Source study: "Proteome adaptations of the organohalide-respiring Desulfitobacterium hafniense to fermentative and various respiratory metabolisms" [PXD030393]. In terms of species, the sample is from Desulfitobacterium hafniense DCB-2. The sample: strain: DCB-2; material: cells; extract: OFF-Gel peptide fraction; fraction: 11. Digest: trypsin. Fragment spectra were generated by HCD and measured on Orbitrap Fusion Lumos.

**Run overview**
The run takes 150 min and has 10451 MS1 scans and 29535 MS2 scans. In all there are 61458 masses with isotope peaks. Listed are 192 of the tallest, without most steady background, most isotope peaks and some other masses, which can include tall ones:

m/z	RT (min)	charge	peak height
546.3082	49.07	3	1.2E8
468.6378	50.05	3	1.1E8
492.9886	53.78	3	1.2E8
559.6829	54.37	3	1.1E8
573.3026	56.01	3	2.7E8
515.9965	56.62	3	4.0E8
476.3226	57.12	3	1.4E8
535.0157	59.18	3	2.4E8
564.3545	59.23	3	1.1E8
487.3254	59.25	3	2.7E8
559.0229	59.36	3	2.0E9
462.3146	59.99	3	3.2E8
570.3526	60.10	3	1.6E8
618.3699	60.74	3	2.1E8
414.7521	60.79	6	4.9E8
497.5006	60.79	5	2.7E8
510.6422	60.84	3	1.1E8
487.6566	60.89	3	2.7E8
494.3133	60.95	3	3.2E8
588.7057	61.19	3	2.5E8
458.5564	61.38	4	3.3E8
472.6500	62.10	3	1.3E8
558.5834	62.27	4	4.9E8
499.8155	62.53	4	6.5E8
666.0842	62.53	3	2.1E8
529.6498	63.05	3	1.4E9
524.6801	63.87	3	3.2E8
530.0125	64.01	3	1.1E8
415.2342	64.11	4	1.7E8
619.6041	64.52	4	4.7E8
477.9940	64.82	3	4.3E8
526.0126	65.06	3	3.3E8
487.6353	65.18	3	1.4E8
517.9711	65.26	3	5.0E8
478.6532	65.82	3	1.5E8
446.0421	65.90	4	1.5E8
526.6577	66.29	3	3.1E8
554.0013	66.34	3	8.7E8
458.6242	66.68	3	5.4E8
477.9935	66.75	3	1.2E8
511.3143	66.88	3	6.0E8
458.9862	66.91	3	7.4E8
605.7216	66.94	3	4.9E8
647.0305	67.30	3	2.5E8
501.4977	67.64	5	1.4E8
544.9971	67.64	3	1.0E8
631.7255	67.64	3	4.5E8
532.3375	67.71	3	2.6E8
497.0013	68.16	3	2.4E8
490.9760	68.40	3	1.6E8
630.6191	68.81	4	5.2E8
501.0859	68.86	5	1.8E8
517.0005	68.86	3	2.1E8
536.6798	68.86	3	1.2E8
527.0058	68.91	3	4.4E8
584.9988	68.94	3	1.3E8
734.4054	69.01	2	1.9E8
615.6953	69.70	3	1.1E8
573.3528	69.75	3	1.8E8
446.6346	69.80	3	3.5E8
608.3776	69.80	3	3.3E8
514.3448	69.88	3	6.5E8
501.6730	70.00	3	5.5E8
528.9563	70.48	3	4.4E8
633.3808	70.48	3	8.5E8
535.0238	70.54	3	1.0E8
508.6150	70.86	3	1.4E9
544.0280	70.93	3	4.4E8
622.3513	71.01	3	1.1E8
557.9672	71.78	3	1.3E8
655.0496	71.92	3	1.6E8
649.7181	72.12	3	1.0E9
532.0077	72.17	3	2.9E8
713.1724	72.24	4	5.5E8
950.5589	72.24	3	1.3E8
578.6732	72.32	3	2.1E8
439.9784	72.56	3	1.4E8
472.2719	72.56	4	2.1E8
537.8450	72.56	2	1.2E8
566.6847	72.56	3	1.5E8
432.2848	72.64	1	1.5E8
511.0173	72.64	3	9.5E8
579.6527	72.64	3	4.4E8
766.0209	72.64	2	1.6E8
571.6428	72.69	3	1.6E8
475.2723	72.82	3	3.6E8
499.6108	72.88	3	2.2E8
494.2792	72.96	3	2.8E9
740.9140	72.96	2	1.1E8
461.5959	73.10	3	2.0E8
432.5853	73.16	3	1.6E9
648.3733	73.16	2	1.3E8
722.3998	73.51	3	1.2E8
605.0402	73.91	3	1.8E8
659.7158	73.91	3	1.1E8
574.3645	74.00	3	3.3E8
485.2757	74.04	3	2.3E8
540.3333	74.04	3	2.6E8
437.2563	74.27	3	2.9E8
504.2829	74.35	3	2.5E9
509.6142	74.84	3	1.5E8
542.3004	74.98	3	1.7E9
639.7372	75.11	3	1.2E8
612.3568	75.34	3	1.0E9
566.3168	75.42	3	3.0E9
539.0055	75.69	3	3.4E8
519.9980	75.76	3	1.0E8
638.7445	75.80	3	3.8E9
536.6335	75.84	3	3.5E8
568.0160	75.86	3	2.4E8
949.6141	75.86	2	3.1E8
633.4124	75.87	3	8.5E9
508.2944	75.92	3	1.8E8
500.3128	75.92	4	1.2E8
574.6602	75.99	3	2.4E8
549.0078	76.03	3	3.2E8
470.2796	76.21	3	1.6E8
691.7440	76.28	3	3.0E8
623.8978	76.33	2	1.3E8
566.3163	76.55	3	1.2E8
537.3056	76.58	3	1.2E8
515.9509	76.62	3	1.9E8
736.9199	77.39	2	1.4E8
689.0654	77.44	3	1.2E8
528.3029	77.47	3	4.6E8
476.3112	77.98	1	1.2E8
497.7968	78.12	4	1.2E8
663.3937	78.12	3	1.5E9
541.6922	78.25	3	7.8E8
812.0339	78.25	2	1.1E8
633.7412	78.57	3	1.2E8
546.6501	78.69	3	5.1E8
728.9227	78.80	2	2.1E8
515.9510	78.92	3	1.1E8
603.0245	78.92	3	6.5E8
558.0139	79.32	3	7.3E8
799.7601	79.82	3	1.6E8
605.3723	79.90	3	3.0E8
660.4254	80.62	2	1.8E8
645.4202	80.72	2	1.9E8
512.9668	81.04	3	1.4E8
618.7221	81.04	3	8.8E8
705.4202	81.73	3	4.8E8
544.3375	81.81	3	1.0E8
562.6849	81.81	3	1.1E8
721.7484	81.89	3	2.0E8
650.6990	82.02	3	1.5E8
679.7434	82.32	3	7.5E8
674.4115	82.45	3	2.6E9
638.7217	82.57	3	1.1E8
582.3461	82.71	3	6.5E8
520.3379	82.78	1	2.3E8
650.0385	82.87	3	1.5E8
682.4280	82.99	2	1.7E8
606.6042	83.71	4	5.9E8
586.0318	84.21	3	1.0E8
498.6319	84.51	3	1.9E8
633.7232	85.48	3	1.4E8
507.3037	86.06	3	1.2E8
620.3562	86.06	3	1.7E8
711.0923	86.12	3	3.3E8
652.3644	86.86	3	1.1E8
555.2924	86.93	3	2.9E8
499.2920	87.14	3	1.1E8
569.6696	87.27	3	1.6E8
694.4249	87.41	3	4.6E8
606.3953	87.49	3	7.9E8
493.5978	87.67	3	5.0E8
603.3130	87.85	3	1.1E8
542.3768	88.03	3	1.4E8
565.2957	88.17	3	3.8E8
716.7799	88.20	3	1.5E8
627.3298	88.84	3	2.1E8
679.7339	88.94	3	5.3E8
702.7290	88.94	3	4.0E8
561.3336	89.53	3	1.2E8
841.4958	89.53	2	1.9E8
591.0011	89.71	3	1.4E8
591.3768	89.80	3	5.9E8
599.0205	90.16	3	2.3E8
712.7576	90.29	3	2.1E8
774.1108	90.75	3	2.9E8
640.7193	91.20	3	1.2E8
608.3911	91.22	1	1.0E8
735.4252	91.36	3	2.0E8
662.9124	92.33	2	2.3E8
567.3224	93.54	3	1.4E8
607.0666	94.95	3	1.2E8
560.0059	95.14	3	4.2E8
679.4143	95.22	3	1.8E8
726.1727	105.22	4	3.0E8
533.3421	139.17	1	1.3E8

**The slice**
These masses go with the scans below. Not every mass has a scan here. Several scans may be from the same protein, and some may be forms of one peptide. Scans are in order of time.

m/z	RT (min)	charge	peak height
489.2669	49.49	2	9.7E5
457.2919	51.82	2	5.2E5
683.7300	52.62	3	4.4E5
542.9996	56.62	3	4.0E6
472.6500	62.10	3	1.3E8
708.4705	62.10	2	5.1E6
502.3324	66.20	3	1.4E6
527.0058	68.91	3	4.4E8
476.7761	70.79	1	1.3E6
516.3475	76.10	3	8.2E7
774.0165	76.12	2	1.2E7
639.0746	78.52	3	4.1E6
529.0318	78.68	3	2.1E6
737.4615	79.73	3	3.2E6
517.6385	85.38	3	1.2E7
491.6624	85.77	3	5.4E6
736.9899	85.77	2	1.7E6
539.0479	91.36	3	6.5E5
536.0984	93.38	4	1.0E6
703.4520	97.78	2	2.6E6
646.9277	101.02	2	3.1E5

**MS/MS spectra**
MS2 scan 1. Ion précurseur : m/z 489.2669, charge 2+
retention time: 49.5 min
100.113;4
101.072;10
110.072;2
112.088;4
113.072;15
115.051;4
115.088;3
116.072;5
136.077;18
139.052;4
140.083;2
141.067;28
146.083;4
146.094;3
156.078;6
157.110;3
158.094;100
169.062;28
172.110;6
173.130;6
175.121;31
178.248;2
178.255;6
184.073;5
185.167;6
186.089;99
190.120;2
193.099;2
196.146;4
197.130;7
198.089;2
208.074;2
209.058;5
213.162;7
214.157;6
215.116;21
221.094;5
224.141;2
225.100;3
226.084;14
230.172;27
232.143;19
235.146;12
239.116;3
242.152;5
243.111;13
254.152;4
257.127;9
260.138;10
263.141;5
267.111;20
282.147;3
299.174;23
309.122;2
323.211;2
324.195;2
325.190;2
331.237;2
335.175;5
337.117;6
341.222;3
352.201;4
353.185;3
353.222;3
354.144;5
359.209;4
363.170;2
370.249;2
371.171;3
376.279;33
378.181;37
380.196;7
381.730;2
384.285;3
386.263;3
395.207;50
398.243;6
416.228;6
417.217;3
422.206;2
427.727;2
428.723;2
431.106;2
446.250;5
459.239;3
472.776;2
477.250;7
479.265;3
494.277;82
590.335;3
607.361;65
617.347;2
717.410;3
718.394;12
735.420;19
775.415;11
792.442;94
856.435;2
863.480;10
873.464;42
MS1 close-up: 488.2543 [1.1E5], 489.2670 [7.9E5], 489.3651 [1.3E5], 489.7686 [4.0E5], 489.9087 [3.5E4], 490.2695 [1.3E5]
Marked peaks: 101.072 -> imm Q | 112.088 -> imm R-NH3 | 136.077 -> imm Y | 157.110 -> y1-H2O | 158.094 -> a2 | 169.062 -> b2-NH3 | 175.121 -> y1 | 185.167 -> internal-IV-CO | 186.089 -> b2 | 193.099 -> internal-YG-CO | 213.162 -> internal-IV | 214.157 -> internal-QI-CO | 215.116 -> a3 | 221.094 -> internal-YG | 225.100 -> b3-H2O | 226.084 -> b3-NH3 | 232.143 -> y2 | 235.146 -> internal-VY-CO | 242.152 -> internal-QI | 243.111 -> b3 | 257.127 -> internal-AGQ | 263.141 -> internal-VY | 299.174 -> internal-GQI | 341.222 -> internal-QIV | 354.144 -> b4-NH3 | 371.171 -> b4 | 378.181 -> y3-NH3 | 395.207 -> y3 | 398.243 -> internal-GQIV | 477.250 -> y4-NH3 | 494.277 -> y4 | 590.335 -> y5-NH3 | 607.361 -> y5 | 718.394 -> y6-NH3 | 735.420 -> y6 | 775.415 -> y7-NH3 | 792.442 -> y7 | 863.480 -> y8
Shortlist:
* NAGQIVYGR (prob. 0.99)

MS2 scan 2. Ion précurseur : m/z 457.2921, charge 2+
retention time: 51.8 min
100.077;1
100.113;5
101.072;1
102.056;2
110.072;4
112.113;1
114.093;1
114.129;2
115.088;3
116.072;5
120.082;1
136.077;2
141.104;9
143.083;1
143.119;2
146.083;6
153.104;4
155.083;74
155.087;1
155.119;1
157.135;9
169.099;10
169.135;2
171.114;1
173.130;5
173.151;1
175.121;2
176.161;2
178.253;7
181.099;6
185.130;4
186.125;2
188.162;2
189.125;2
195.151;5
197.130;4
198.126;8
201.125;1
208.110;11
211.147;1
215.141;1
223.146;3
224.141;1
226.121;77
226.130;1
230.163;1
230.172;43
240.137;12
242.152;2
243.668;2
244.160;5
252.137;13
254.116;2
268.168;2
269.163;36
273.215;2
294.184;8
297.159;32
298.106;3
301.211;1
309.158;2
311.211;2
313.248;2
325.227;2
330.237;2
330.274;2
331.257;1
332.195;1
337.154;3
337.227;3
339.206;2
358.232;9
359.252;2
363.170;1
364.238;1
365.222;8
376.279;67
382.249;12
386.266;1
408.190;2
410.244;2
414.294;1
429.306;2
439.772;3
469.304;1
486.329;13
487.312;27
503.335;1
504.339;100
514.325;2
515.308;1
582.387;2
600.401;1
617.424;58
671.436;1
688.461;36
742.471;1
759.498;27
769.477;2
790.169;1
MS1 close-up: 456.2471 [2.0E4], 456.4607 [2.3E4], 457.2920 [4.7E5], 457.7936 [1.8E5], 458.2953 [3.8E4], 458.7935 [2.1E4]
Marked peaks: 101.072 -> imm Q | 115.088 -> internal-AA-CO | 141.104 -> internal-PA-CO | 143.083 -> internal-AA | 155.083 -> b2 | 157.135 -> internal-AI-CO | 169.099 -> internal-PA | 185.130 -> internal-AI | 198.126 -> a3 | 208.110 -> b3-H2O | 226.121 -> b3 | 230.172 -> whole tag | 240.137 -> internal-PAA | 242.152 -> internal-IQ | 269.163 -> a4 | 297.159 -> b4 | 359.252 -> y1-NH3 | 376.279 -> y1 | 382.249 -> a5 | 410.244 -> b5 | 486.329 -> y2-H2O | 487.312 -> y2-NH3 | 504.339 -> y2 | 600.401 -> y3-NH3 | 617.424 -> y3 | 671.436 -> y4-NH3 | 688.461 -> y4 | 742.471 -> y5-NH3 | 759.498 -> y5
Shortlist:
* GPAAIQK[TMT6plex] (prob. 0.95)

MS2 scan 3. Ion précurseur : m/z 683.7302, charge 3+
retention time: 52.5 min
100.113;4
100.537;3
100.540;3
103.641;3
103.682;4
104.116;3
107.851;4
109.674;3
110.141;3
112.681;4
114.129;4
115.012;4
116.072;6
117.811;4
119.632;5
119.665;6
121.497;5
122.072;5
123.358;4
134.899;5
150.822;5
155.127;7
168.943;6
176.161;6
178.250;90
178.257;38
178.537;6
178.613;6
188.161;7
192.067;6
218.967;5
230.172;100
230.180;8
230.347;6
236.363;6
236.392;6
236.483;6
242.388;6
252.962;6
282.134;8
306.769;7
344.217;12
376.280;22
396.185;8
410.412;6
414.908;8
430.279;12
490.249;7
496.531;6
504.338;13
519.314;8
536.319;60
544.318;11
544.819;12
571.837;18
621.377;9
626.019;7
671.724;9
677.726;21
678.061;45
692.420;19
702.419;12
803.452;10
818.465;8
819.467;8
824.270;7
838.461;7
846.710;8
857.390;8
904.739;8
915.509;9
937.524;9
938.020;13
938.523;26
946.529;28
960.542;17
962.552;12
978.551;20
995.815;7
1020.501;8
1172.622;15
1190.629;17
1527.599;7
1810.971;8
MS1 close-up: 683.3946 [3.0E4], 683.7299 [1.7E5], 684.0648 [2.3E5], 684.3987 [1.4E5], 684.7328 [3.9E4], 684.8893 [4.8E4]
Marked peaks: nothing assigned
Shortlist: unidentified

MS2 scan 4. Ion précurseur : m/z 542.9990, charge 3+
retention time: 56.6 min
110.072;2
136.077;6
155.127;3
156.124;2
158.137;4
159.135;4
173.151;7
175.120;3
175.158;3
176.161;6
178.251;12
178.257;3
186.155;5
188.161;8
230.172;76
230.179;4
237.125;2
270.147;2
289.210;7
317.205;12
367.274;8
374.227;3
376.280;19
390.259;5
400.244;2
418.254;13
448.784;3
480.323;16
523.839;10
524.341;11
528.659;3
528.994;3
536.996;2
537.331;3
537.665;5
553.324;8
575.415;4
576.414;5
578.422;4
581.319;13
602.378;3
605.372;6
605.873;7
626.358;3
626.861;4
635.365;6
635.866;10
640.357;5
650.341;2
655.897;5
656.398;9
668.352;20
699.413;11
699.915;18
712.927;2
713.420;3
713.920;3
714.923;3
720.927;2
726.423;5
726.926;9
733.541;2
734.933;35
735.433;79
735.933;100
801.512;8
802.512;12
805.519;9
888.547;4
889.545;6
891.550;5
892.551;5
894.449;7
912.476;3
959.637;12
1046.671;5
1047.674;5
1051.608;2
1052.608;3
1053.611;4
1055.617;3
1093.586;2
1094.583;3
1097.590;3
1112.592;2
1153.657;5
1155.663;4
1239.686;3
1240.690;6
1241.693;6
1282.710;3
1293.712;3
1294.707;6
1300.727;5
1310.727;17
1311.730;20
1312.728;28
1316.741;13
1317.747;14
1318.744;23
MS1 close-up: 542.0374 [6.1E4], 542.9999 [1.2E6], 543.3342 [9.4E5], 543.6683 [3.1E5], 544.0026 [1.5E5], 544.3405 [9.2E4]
Marked peaks: 136.077 -> imm Y | 230.172 -> whole tag | 289.210 -> a1 | 317.205 -> b1 | 367.274 -> y2++ | 376.280 -> y1 | 390.259 -> a2 | 400.244 -> b2-H2O | 418.254 -> b2 | 480.323 -> y4++ | 523.839 -> y5++ | 524.341 -> y5++ M+1 | 536.996 -> precursor-H2O+++ | 537.331 -> precursor-H2O+++ M+1 | 537.665 -> precursor-H2O+++ M+2 | 553.324 -> a3 | 581.319 -> b3 | 605.372 -> y6++ | 605.873 -> y6++ M+1 | 626.358 -> b7++ | 626.861 -> b7++ M+1 | 640.357 -> a4 | 650.341 -> b4-H2O | 655.897 -> y7++ | 668.352 -> b4 | 733.541 -> y2 | 894.449 -> b6 | 959.637 -> y4 | 1046.671 -> y5 | 1047.674 -> y5 M+1
Shortlist:
* [TMT6plex]-STYSPEK[TMT6plex]K[TMT6plex] (prob. 0.99)

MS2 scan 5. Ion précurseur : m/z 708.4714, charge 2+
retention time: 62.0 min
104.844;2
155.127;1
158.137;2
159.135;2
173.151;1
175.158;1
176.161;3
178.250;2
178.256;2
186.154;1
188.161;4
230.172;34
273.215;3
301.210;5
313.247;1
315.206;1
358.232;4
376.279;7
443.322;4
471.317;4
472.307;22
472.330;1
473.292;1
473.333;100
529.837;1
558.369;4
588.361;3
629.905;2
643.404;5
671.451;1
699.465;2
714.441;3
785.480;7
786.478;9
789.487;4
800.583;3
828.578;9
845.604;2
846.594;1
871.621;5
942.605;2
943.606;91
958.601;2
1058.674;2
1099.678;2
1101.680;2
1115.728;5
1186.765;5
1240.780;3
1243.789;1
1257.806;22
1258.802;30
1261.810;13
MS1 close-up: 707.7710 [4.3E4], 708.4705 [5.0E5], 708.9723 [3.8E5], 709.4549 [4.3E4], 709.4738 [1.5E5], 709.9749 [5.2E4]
Marked peaks: 230.172 -> whole tag | 273.215 -> a1 | 301.210 -> b1 | 358.232 -> b2 | 376.279 -> y1 | 443.322 -> a3 | 471.317 -> b3 | 472.307 -> b5++ | 473.333 -> y2 | 558.369 -> y6++ | 588.361 -> y3 | 643.404 -> internal-GLK[TMT6plex]D | 699.465 -> precursor-H2O++ | 800.583 -> a4 | 828.578 -> b4 | 943.606 -> b5 | 1115.728 -> y6
Shortlist:
* [TMT6plex]-AGLK[TMT6plex]DPK[TMT6plex] (prob. 0.95)

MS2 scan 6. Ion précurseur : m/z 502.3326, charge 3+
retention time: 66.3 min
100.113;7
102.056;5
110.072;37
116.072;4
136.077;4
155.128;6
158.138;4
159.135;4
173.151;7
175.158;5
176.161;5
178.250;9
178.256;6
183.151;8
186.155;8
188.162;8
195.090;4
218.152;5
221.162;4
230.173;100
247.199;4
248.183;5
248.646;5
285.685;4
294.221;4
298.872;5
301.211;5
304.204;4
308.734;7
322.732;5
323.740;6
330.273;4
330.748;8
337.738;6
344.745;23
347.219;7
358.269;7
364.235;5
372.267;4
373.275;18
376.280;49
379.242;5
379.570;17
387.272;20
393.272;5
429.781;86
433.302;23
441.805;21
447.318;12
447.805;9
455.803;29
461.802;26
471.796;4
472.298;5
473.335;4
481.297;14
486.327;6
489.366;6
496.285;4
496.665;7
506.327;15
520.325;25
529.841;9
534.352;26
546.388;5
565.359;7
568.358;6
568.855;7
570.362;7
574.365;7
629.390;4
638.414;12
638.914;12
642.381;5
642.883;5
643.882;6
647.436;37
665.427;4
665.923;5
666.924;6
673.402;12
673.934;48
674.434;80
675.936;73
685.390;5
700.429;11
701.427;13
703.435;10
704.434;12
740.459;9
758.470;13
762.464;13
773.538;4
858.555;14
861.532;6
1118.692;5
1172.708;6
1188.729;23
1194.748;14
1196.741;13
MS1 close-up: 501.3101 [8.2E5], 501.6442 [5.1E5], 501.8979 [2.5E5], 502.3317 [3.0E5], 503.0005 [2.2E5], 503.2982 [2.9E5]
Marked peaks: 230.173 -> whole tag | 322.732 -> b2++ | 358.269 -> y1-H2O | 372.267 -> b3++ | 376.280 -> y1 | 429.781 -> b4++ | 447.318 -> y2 | 486.327 -> b5++ | 529.841 -> b6++ | 534.352 -> y3 | 565.359 -> b7++ | 647.436 -> y4 | 762.464 -> y5 | 858.555 -> b4 | 861.532 -> y6
Shortlist:
* [TMT6plex]-GK[TMT6plex]VDISAK[TMT6plex] (prob. 0.90)

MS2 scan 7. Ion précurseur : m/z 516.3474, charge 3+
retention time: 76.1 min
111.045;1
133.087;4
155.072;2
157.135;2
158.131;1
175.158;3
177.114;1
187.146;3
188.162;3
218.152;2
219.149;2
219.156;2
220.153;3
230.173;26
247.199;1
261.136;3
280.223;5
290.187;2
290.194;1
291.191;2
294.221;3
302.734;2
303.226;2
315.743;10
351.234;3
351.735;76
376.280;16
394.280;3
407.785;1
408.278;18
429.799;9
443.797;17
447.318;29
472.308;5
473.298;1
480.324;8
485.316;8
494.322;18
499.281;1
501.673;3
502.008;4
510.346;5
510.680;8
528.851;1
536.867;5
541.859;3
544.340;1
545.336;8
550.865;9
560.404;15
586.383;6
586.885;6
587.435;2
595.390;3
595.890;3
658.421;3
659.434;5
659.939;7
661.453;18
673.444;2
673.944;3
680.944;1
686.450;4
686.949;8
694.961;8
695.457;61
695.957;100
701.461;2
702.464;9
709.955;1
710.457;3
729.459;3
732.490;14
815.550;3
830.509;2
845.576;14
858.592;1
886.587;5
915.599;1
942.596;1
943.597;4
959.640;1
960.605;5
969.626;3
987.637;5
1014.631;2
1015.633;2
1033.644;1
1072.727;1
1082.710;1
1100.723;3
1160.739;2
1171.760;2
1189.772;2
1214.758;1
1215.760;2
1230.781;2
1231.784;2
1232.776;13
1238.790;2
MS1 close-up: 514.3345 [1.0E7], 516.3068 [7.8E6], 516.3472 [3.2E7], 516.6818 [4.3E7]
Marked peaks: 230.173 -> whole tag | 294.221 -> b1++ | 351.735 -> b2++ | 376.280 -> y1 | 408.278 -> b3++ | 443.797 -> b4++ | 447.318 -> y2 | 485.316 -> b5-H2O++ | 494.322 -> b5++ | 510.346 -> precursor-H2O+++ | 510.680 -> precursor-H2O+++ M+1 | 541.859 -> b6-H2O++ | 550.865 -> b6++ | 560.404 -> y3 | 586.383 -> b7++ | 586.885 -> b7++ M+1 | 587.435 -> b1 | 661.453 -> y4 | 702.464 -> b2 | 732.490 -> y5 | 815.550 -> b3 | 845.576 -> y6 | 858.592 -> a4 | 886.587 -> b4 | 942.596 -> y7-H2O | 959.640 -> a5 | 960.605 -> y7 | 969.626 -> b5-H2O | 987.637 -> b5 | 1072.727 -> a6 | 1082.710 -> b6-H2O | 1100.723 -> b6 | 1171.760 -> b7
Shortlist:
* [TMT6plex]-K[TMT6plex]DLATLAK[TMT6plex] (prob. 0.99)

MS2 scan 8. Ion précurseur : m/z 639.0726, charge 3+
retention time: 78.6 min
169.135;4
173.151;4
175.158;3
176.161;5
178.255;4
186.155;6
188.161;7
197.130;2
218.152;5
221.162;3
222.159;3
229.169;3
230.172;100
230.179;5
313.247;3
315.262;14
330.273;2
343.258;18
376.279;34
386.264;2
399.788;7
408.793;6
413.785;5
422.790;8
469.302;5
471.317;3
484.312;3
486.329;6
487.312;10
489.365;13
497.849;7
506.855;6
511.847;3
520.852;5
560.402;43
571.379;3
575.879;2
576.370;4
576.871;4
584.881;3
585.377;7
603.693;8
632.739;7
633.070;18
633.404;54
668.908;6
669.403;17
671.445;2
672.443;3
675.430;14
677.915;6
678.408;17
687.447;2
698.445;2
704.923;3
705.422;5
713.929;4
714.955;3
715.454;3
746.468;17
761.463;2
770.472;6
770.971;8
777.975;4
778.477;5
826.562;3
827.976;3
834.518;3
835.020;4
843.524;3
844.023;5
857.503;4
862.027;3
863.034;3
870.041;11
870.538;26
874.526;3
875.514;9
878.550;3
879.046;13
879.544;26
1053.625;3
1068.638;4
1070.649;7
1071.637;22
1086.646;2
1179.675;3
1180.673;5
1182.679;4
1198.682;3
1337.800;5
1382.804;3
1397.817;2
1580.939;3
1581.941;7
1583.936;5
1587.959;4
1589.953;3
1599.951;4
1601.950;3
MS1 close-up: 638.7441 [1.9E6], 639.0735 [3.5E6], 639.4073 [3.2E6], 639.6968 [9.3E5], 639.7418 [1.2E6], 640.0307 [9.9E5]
Marked peaks: 230.172 -> whole tag | 376.279 -> y1 | 413.785 -> b4-H2O++ | 422.790 -> b4++ | 487.312 -> b5++ | 489.365 -> y2 | 560.402 -> y3 | 633.070 -> precursor-H2O+++ | 669.403 -> b9-H2O++ | 678.408 -> b9++ | 704.923 -> b10-H2O++ | 705.422 -> b10-H2O++ M+1 | 713.929 -> b10++ | 761.463 -> b11-H2O++ | 770.472 -> b11++ | 770.971 -> b11++ M+1 | 826.562 -> b4-H2O | 1053.625 -> y8-H2O | 1071.637 -> y8 | 1337.800 -> b9-H2O
Shortlist:
* [TMT6plex]-VSK[TMT6plex]AEEVGPALK[TMT6plex] (prob. 0.35)

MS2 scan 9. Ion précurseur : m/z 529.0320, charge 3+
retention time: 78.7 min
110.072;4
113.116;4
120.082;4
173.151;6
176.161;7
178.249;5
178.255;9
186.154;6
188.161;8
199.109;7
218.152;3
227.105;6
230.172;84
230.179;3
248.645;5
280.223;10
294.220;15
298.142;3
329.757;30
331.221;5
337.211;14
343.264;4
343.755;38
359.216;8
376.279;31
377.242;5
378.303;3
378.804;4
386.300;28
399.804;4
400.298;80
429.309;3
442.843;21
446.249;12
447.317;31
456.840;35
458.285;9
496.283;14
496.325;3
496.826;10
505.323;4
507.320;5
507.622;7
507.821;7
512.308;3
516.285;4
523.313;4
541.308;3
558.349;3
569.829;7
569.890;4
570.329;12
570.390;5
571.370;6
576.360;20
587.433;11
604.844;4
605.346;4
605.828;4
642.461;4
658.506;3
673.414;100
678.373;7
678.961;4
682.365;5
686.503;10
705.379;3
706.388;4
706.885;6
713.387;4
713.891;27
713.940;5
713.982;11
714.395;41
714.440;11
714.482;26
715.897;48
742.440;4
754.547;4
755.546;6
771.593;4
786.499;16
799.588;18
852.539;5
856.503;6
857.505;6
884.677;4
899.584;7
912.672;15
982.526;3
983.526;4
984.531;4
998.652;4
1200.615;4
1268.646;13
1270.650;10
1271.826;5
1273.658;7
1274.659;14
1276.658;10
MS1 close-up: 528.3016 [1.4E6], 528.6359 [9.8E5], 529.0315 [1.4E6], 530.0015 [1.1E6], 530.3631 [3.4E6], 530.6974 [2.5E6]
Marked peaks: 230.172 -> whole tag | 294.220 -> b1++ | 298.142 -> internal-PEA | 337.211 -> y4++ | 343.755 -> b2++ | 376.279 -> y1 | 400.298 -> b3++ | 429.309 -> y2-H2O | 447.317 -> y2 | 456.840 -> b4++ | 558.349 -> y3-H2O | 569.890 -> b6++ | 570.390 -> b6++ M+1 | 576.360 -> y3 | 587.433 -> b1 | 658.506 -> a2 | 673.414 -> y4 | 686.503 -> b2 | 771.593 -> a3 | 786.499 -> y5 | 799.588 -> b3 | 884.677 -> a4 | 899.584 -> y6 | 912.672 -> b4 | 998.652 -> y7
Shortlist:
* [TMT6plex]-K[TMT6plex]VLLPEAK[TMT6plex] (prob. 0.99)

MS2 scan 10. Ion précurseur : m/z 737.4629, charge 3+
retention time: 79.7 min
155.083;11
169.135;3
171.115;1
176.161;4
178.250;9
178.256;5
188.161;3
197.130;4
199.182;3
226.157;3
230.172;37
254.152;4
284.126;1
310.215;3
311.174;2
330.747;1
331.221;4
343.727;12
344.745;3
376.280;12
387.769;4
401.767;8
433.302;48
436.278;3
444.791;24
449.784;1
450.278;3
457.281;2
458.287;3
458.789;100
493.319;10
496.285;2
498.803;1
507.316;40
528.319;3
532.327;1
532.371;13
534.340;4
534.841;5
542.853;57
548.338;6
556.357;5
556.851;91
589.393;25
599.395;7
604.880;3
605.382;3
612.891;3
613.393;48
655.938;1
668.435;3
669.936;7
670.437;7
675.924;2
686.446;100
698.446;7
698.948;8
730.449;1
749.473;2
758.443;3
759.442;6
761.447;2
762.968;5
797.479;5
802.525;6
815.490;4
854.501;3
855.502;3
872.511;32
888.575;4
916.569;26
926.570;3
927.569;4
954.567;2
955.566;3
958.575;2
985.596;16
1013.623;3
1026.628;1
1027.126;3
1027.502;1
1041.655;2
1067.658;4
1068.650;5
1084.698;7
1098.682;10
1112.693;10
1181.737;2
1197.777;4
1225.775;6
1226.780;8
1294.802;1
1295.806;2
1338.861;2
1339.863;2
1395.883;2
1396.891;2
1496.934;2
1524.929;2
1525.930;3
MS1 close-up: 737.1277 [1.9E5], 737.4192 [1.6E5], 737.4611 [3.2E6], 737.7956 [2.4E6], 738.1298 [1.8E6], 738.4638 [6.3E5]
Marked peaks: 155.083 -> internal-PG | 169.135 -> internal-PV-CO | 171.115 -> internal-IG | 197.130 -> internal-PV | 230.172 -> whole tag | 254.152 -> internal-PGV | 284.126 -> internal-GEP | 310.215 -> internal-PVL | 311.174 -> internal-NPV | 331.221 -> b1 | 343.727 -> y5++ | 344.745 -> b2++ | 376.280 -> y1 | 401.767 -> b3++ | 433.302 -> y2 | 449.784 -> b4-H2O++ | 450.278 -> b4-NH3++ | 458.789 -> b4++ | 498.803 -> b5-NH3++ | 507.316 -> b5++ | 532.371 -> y3 | 548.338 -> b6-NH3++ | 556.851 -> b6++ | 589.393 -> y4 | 604.880 -> b7-NH3++ | 605.382 -> b7-NH3++ M+1 | 613.393 -> b7++ | 669.936 -> b8++ | 670.437 -> b8++ M+1 | 686.446 -> y5 | 698.446 -> b9++ | 698.948 -> b9++ M+1 | 762.968 -> b10++ | 797.479 -> y6-H2O | 802.525 -> b3 | 815.490 -> y6 | 854.501 -> y7-H2O | 872.511 -> y7 | 888.575 -> a4 | 916.569 -> b4 | 985.596 -> y8 | 1013.623 -> b5 | 1084.698 -> a6 | 1098.682 -> y9 | 1112.693 -> b6 | 1197.777 -> a7 | 1225.775 -> b7 | 1226.780 -> b7 M+1 | 1294.802 -> y11 | 1295.806 -> y11 M+1 | 1338.861 -> b8 | 1339.863 -> b8 M+1 | 1395.883 -> b9 | 1396.891 -> b9 M+1 | 1496.934 -> a10 | 1524.929 -> b10 | 1525.930 -> b10 M+1
Shortlist:
* [TMT6plex]-TK[TMT6plex]NNPVLIGEPGVGK[TMT6plex] (prob. 0.99)

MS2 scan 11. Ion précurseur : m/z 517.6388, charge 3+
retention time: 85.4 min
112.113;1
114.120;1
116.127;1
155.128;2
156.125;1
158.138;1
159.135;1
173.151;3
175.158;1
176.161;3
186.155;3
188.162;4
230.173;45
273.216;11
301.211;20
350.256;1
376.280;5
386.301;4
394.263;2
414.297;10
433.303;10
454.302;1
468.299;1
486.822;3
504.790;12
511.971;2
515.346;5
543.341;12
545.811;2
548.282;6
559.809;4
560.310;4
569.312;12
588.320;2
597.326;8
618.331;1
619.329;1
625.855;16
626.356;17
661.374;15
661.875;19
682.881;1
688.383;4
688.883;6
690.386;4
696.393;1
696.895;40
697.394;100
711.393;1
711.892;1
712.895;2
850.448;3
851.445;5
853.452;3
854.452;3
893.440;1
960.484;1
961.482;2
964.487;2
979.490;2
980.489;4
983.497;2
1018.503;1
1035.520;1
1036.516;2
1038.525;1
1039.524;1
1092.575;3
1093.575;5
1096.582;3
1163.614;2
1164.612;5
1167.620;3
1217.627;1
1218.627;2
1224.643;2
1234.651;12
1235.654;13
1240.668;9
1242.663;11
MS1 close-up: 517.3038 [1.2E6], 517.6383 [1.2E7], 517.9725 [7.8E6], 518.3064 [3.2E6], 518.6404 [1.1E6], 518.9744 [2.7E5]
Marked peaks: nothing assigned
Shortlist: unassigned

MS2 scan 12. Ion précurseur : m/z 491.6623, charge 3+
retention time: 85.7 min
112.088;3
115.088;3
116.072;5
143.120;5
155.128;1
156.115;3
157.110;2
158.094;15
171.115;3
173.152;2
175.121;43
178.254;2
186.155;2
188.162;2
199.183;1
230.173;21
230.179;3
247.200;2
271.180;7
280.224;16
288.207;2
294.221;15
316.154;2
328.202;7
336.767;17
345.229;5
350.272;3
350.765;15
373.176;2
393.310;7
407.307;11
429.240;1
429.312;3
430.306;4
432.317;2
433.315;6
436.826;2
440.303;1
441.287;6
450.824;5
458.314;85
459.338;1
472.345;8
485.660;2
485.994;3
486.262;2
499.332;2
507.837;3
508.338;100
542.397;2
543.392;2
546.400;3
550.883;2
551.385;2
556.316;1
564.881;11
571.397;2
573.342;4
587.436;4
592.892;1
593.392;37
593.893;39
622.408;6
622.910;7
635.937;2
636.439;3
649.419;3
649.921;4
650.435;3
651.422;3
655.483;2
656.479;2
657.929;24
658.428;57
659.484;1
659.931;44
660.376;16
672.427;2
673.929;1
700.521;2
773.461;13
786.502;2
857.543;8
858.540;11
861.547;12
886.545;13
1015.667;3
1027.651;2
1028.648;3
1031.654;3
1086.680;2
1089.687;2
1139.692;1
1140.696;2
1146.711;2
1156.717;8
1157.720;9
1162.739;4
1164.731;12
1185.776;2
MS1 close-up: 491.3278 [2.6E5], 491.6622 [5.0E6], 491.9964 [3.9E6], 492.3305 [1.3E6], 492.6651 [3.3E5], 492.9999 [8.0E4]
Marked peaks: 112.088 -> imm R-NH3 | 143.120 -> internal-LG-CO | 157.110 -> y1-H2O | 158.094 -> y1-NH3 | 171.115 -> internal-LG | 175.121 -> y1 | 230.173 -> whole tag | 271.180 -> y2-NH3 | 288.207 -> y2 | 294.221 -> b1++ | 316.154 -> internal-ISD | 328.202 -> y3-NH3 | 345.229 -> y3 | 350.765 -> b2++ | 373.176 -> internal-SDLG | 407.307 -> b3++ | 429.240 -> internal-IISD | 440.303 -> y4-H2O | 441.287 -> y4-NH3 | 450.824 -> b4++ | 458.314 -> y4 | 485.660 -> precursor-H2O+++ | 485.994 -> precursor-H2O+++ M+1 | 499.332 -> b5-H2O++ | 508.338 -> b5++ | 556.316 -> y5-NH3 | 564.881 -> b6++ | 573.342 -> y5 | 587.436 -> b1 | 593.392 -> b7++ | 593.893 -> b7++ M+1 | 660.376 -> y6 | 700.521 -> b2 | 773.461 -> y7 | 886.545 -> y8 | 1015.667 -> b5 | 1185.776 -> b7
Shortlist:
* [TMT6plex]-K[TMT6plex]IISDLGLR (prob. 0.99)

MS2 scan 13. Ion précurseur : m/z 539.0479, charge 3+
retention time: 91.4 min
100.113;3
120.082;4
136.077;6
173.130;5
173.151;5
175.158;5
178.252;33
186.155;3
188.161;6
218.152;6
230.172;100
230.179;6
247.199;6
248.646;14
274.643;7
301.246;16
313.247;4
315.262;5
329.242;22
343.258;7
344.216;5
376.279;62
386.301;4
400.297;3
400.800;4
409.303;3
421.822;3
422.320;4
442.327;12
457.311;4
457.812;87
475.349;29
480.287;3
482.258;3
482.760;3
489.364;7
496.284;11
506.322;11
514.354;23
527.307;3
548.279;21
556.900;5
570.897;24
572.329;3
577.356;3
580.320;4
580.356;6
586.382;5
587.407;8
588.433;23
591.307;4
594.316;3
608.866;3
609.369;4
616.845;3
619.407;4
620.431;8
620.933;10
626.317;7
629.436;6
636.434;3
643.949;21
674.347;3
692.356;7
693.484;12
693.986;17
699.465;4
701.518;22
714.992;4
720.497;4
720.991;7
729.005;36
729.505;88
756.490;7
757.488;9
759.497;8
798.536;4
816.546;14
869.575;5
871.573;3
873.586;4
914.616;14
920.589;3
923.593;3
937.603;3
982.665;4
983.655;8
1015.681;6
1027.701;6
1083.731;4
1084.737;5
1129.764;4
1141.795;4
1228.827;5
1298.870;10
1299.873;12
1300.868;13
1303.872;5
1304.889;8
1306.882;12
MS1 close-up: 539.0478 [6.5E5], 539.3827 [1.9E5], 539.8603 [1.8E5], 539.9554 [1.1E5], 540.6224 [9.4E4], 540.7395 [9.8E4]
Marked peaks: 230.172 -> whole tag | 301.246 -> a1 | 329.242 -> b1 | 376.279 -> y1 | 400.297 -> b3++ | 442.327 -> b2 | 457.812 -> b4++ | 475.349 -> y2 | 514.354 -> b5++ | 570.897 -> b6++ | 586.382 -> internal-IK[TMT6plex]D | 587.407 -> y6++ | 588.433 -> y3 | 620.431 -> b7++ | 620.933 -> b7++ M+1 | 643.949 -> y7++ | 699.465 -> internal-IK[TMT6plex]DI | 701.518 -> y4 | 798.536 -> y5-H2O | 816.546 -> y5 | 914.616 -> b4 | 1027.701 -> b5
Shortlist:
* [TMT6plex]-VIK[TMT6plex]DIIVK[TMT6plex] (prob. 0.99)

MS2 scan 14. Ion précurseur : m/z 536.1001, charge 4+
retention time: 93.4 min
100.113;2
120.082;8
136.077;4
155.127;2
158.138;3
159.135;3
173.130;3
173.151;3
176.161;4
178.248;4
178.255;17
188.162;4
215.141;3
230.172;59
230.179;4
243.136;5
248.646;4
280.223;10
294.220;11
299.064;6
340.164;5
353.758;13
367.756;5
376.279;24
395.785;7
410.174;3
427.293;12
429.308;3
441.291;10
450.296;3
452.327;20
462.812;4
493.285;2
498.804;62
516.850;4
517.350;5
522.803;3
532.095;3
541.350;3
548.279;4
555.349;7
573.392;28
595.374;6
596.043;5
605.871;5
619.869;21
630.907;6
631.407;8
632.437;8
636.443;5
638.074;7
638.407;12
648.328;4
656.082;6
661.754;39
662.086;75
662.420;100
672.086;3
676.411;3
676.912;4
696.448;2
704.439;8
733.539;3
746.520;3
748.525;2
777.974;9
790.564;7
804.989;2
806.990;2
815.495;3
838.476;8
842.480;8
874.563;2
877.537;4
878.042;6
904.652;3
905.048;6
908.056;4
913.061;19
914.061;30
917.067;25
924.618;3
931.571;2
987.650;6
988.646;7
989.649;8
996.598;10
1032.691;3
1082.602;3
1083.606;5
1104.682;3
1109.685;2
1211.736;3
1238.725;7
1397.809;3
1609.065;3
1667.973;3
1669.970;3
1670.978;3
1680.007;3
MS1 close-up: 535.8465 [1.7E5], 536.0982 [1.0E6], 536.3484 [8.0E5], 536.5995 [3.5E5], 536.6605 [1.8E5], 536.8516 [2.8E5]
Marked peaks: 120.082 -> imm F | 230.172 -> whole tag | 294.220 -> b1++ | 367.756 -> b2++ | 376.279 -> y1 | 395.785 -> y3++ | 410.174 -> internal-FFD | 441.291 -> b3++ | 452.327 -> y4++ | 498.804 -> b4++ | 516.850 -> y5++ | 517.350 -> y5++ M+1 | 555.349 -> b5++ | 573.392 -> y6++ | 619.869 -> b6++ | 630.907 -> y7++ | 631.407 -> y7++ M+1 | 676.411 -> b7++ | 676.912 -> b7++ M+1 | 704.439 -> y8++ | 733.539 -> y2 | 777.974 -> y9++ | 790.564 -> y3 | 996.598 -> b4 | 1032.691 -> y5 | 1109.685 -> b5 | 1238.725 -> b6
Shortlist:
* [TMT6plex]-K[TMT6plex]FFDLEIGK[TMT6plex]K[TMT6plex] (prob. 0.99)

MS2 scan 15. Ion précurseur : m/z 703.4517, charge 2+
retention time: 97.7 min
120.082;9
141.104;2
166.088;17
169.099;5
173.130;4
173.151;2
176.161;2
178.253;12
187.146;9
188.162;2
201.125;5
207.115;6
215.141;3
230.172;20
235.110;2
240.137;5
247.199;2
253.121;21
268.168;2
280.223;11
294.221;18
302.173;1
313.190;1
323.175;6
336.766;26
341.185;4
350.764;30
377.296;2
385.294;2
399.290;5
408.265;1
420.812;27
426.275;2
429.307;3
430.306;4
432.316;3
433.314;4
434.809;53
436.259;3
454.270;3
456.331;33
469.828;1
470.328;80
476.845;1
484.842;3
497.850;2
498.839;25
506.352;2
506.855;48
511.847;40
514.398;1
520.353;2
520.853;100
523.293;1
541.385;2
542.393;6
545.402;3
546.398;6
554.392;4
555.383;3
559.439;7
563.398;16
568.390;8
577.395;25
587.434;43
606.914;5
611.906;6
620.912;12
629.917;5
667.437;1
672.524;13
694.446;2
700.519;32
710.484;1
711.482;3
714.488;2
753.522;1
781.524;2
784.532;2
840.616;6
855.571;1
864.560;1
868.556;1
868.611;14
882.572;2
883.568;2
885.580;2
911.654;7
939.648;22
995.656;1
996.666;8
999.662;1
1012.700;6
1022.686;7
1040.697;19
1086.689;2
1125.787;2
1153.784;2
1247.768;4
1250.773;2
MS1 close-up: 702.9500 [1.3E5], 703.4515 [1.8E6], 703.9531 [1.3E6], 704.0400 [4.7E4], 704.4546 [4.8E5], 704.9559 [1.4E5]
Marked peaks: 120.082 -> imm F | 141.104 -> internal-PA-CO | 166.088 -> y1 | 169.099 -> internal-PA | 173.130 -> internal-LS-CO | 187.146 -> internal-TL-CO | 201.125 -> internal-LS | 215.141 -> internal-TL | 230.172 -> whole tag | 235.110 -> y2-H2O | 240.137 -> internal-PAA | 253.121 -> y2 | 302.173 -> internal-TLS | 341.185 -> internal-PAAT | 434.809 -> b4++ | 454.270 -> internal-PAATL | 470.328 -> b5++ | 511.847 -> b6-H2O++ | 520.853 -> b6++ | 559.439 -> a1 | 568.390 -> b7-H2O++ | 577.395 -> b7++ | 587.434 -> b1 | 611.906 -> b8-H2O++ | 620.912 -> b8++ | 672.524 -> a2 | 694.446 -> precursor-H2O++ | 700.519 -> b2 | 840.616 -> a4 | 868.611 -> b4 | 911.654 -> a5 | 939.648 -> b5 | 1012.700 -> a6 | 1022.686 -> b6-H2O | 1040.697 -> b6 | 1125.787 -> a7 | 1153.784 -> b7
Shortlist:
* [TMT6plex]-K[TMT6plex]IPAATLSF (prob. 0.99)

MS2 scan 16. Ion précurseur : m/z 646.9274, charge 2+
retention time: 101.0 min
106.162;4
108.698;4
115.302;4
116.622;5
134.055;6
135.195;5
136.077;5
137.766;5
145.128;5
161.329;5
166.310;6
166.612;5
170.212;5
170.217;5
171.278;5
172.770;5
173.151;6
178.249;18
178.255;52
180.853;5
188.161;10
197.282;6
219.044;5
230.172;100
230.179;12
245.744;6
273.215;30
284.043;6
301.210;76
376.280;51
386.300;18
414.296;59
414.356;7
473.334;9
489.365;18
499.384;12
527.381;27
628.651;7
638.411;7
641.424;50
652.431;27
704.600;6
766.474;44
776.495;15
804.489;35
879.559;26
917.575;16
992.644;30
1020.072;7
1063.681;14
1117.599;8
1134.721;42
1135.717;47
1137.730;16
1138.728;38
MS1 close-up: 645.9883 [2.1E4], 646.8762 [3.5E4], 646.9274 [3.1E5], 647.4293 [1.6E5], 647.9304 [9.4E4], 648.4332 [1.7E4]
Marked peaks: 136.077 -> imm Y | 230.172 -> whole tag | 273.215 -> a1 | 301.210 -> b1 | 376.280 -> y1 | 386.300 -> a2 | 414.296 -> b2 | 489.365 -> y2 | 499.384 -> a3 | 527.381 -> b3 | 638.411 -> precursor-NH3++ | 641.424 -> b4 | 652.431 -> y3 | 766.474 -> y4 | 776.495 -> a5 | 804.489 -> b5 | 879.559 -> y5 | 917.575 -> b6 | 992.644 -> y6
Shortlist:
* [TMT6plex]-ALLNYLK[TMT6plex] (prob. 0.98)

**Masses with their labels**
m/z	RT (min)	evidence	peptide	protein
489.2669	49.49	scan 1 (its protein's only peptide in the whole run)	NAGQIVYGR	Flagellar hook protein FlgE (B8FTP1) (rests on one peptide)
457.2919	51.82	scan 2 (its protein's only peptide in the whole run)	GPAAIQK[TMT6plex]	KRT9 of Homo sapiens (or a close relative), a contaminant (rests on one peptide)
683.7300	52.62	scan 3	unknown	-
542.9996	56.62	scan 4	[TMT6plex]-STYSPEK[TMT6plex]K[TMT6plex]	Transcriptional regulator, GntR family (B8FXN5)
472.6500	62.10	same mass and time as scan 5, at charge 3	[TMT6plex]-AGLK[TMT6plex]DPK[TMT6plex]	ATPase AAA-2 domain protein (B8G1T3)
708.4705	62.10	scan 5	[TMT6plex]-AGLK[TMT6plex]DPK[TMT6plex]	ATPase AAA-2 domain protein (B8G1T3)
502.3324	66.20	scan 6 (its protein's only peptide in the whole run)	[TMT6plex]-GK[TMT6plex]VDISAK[TMT6plex]	Uncharacterized protein (B8FZS3) (rests on one peptide)
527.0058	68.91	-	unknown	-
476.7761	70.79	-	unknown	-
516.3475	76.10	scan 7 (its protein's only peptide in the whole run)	[TMT6plex]-K[TMT6plex]DLATLAK[TMT6plex]	Rubrerythrin (B8FWS0) (rests on one peptide)
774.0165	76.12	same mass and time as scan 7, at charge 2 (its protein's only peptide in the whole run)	[TMT6plex]-K[TMT6plex]DLATLAK[TMT6plex]	Rubrerythrin (B8FWS0) (rests on one peptide)
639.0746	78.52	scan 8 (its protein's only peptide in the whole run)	[TMT6plex]-VSK[TMT6plex]AEEVGPALK[TMT6plex] (only a guess)	Sulfoacetaldehyde acetyltransferase (B8FZH4), if the peptide is right (rests on one peptide)
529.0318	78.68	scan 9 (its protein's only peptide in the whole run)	[TMT6plex]-K[TMT6plex]VLLPEAK[TMT6plex]	Binding-protein-dependent transport systems inner membrane component (B8FP13) (rests on one peptide)
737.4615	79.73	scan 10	[TMT6plex]-TK[TMT6plex]NNPVLIGEPGVGK[TMT6plex]	ATPase AAA-2 domain protein (B8G1T3)
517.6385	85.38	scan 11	unknown	-
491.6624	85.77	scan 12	[TMT6plex]-K[TMT6plex]IISDLGLR	rpsO
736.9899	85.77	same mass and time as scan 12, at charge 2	[TMT6plex]-K[TMT6plex]IISDLGLR	rpsO
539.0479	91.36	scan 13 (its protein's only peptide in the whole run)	[TMT6plex]-VIK[TMT6plex]DIIVK[TMT6plex]	ileS (rests on one peptide)
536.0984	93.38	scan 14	[TMT6plex]-K[TMT6plex]FFDLEIGK[TMT6plex]K[TMT6plex]	Transcriptional regulator, GntR family (B8FXN5)
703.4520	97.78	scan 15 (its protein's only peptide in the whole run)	[TMT6plex]-K[TMT6plex]IPAATLSF	Molybdenum ABC transporter, periplasmic molybdate-binding protein (B8FSP8) (rests on one peptide)
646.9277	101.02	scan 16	[TMT6plex]-ALLNYLK[TMT6plex]	rpsO

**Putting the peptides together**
- Scans 4 and 14: 2 peptides of Transcriptional regulator, GntR family (Dhaf_4635, B8FXN5). These scans cover residues 143-152 and 209-216 of its 250 residues.
- Scans 5 and 10: 2 peptides of ATPase AAA-2 domain protein (Dhaf_0389, B8G1T3). These scans cover residues 208-222 and 537-543 of its 826 residues.
- Scans 12 and 16: 2 peptides of Small ribosomal subunit protein uS15 (rpsO, Q24UJ1). These scans cover residues 64-70 and 79-87 of its 88 residues.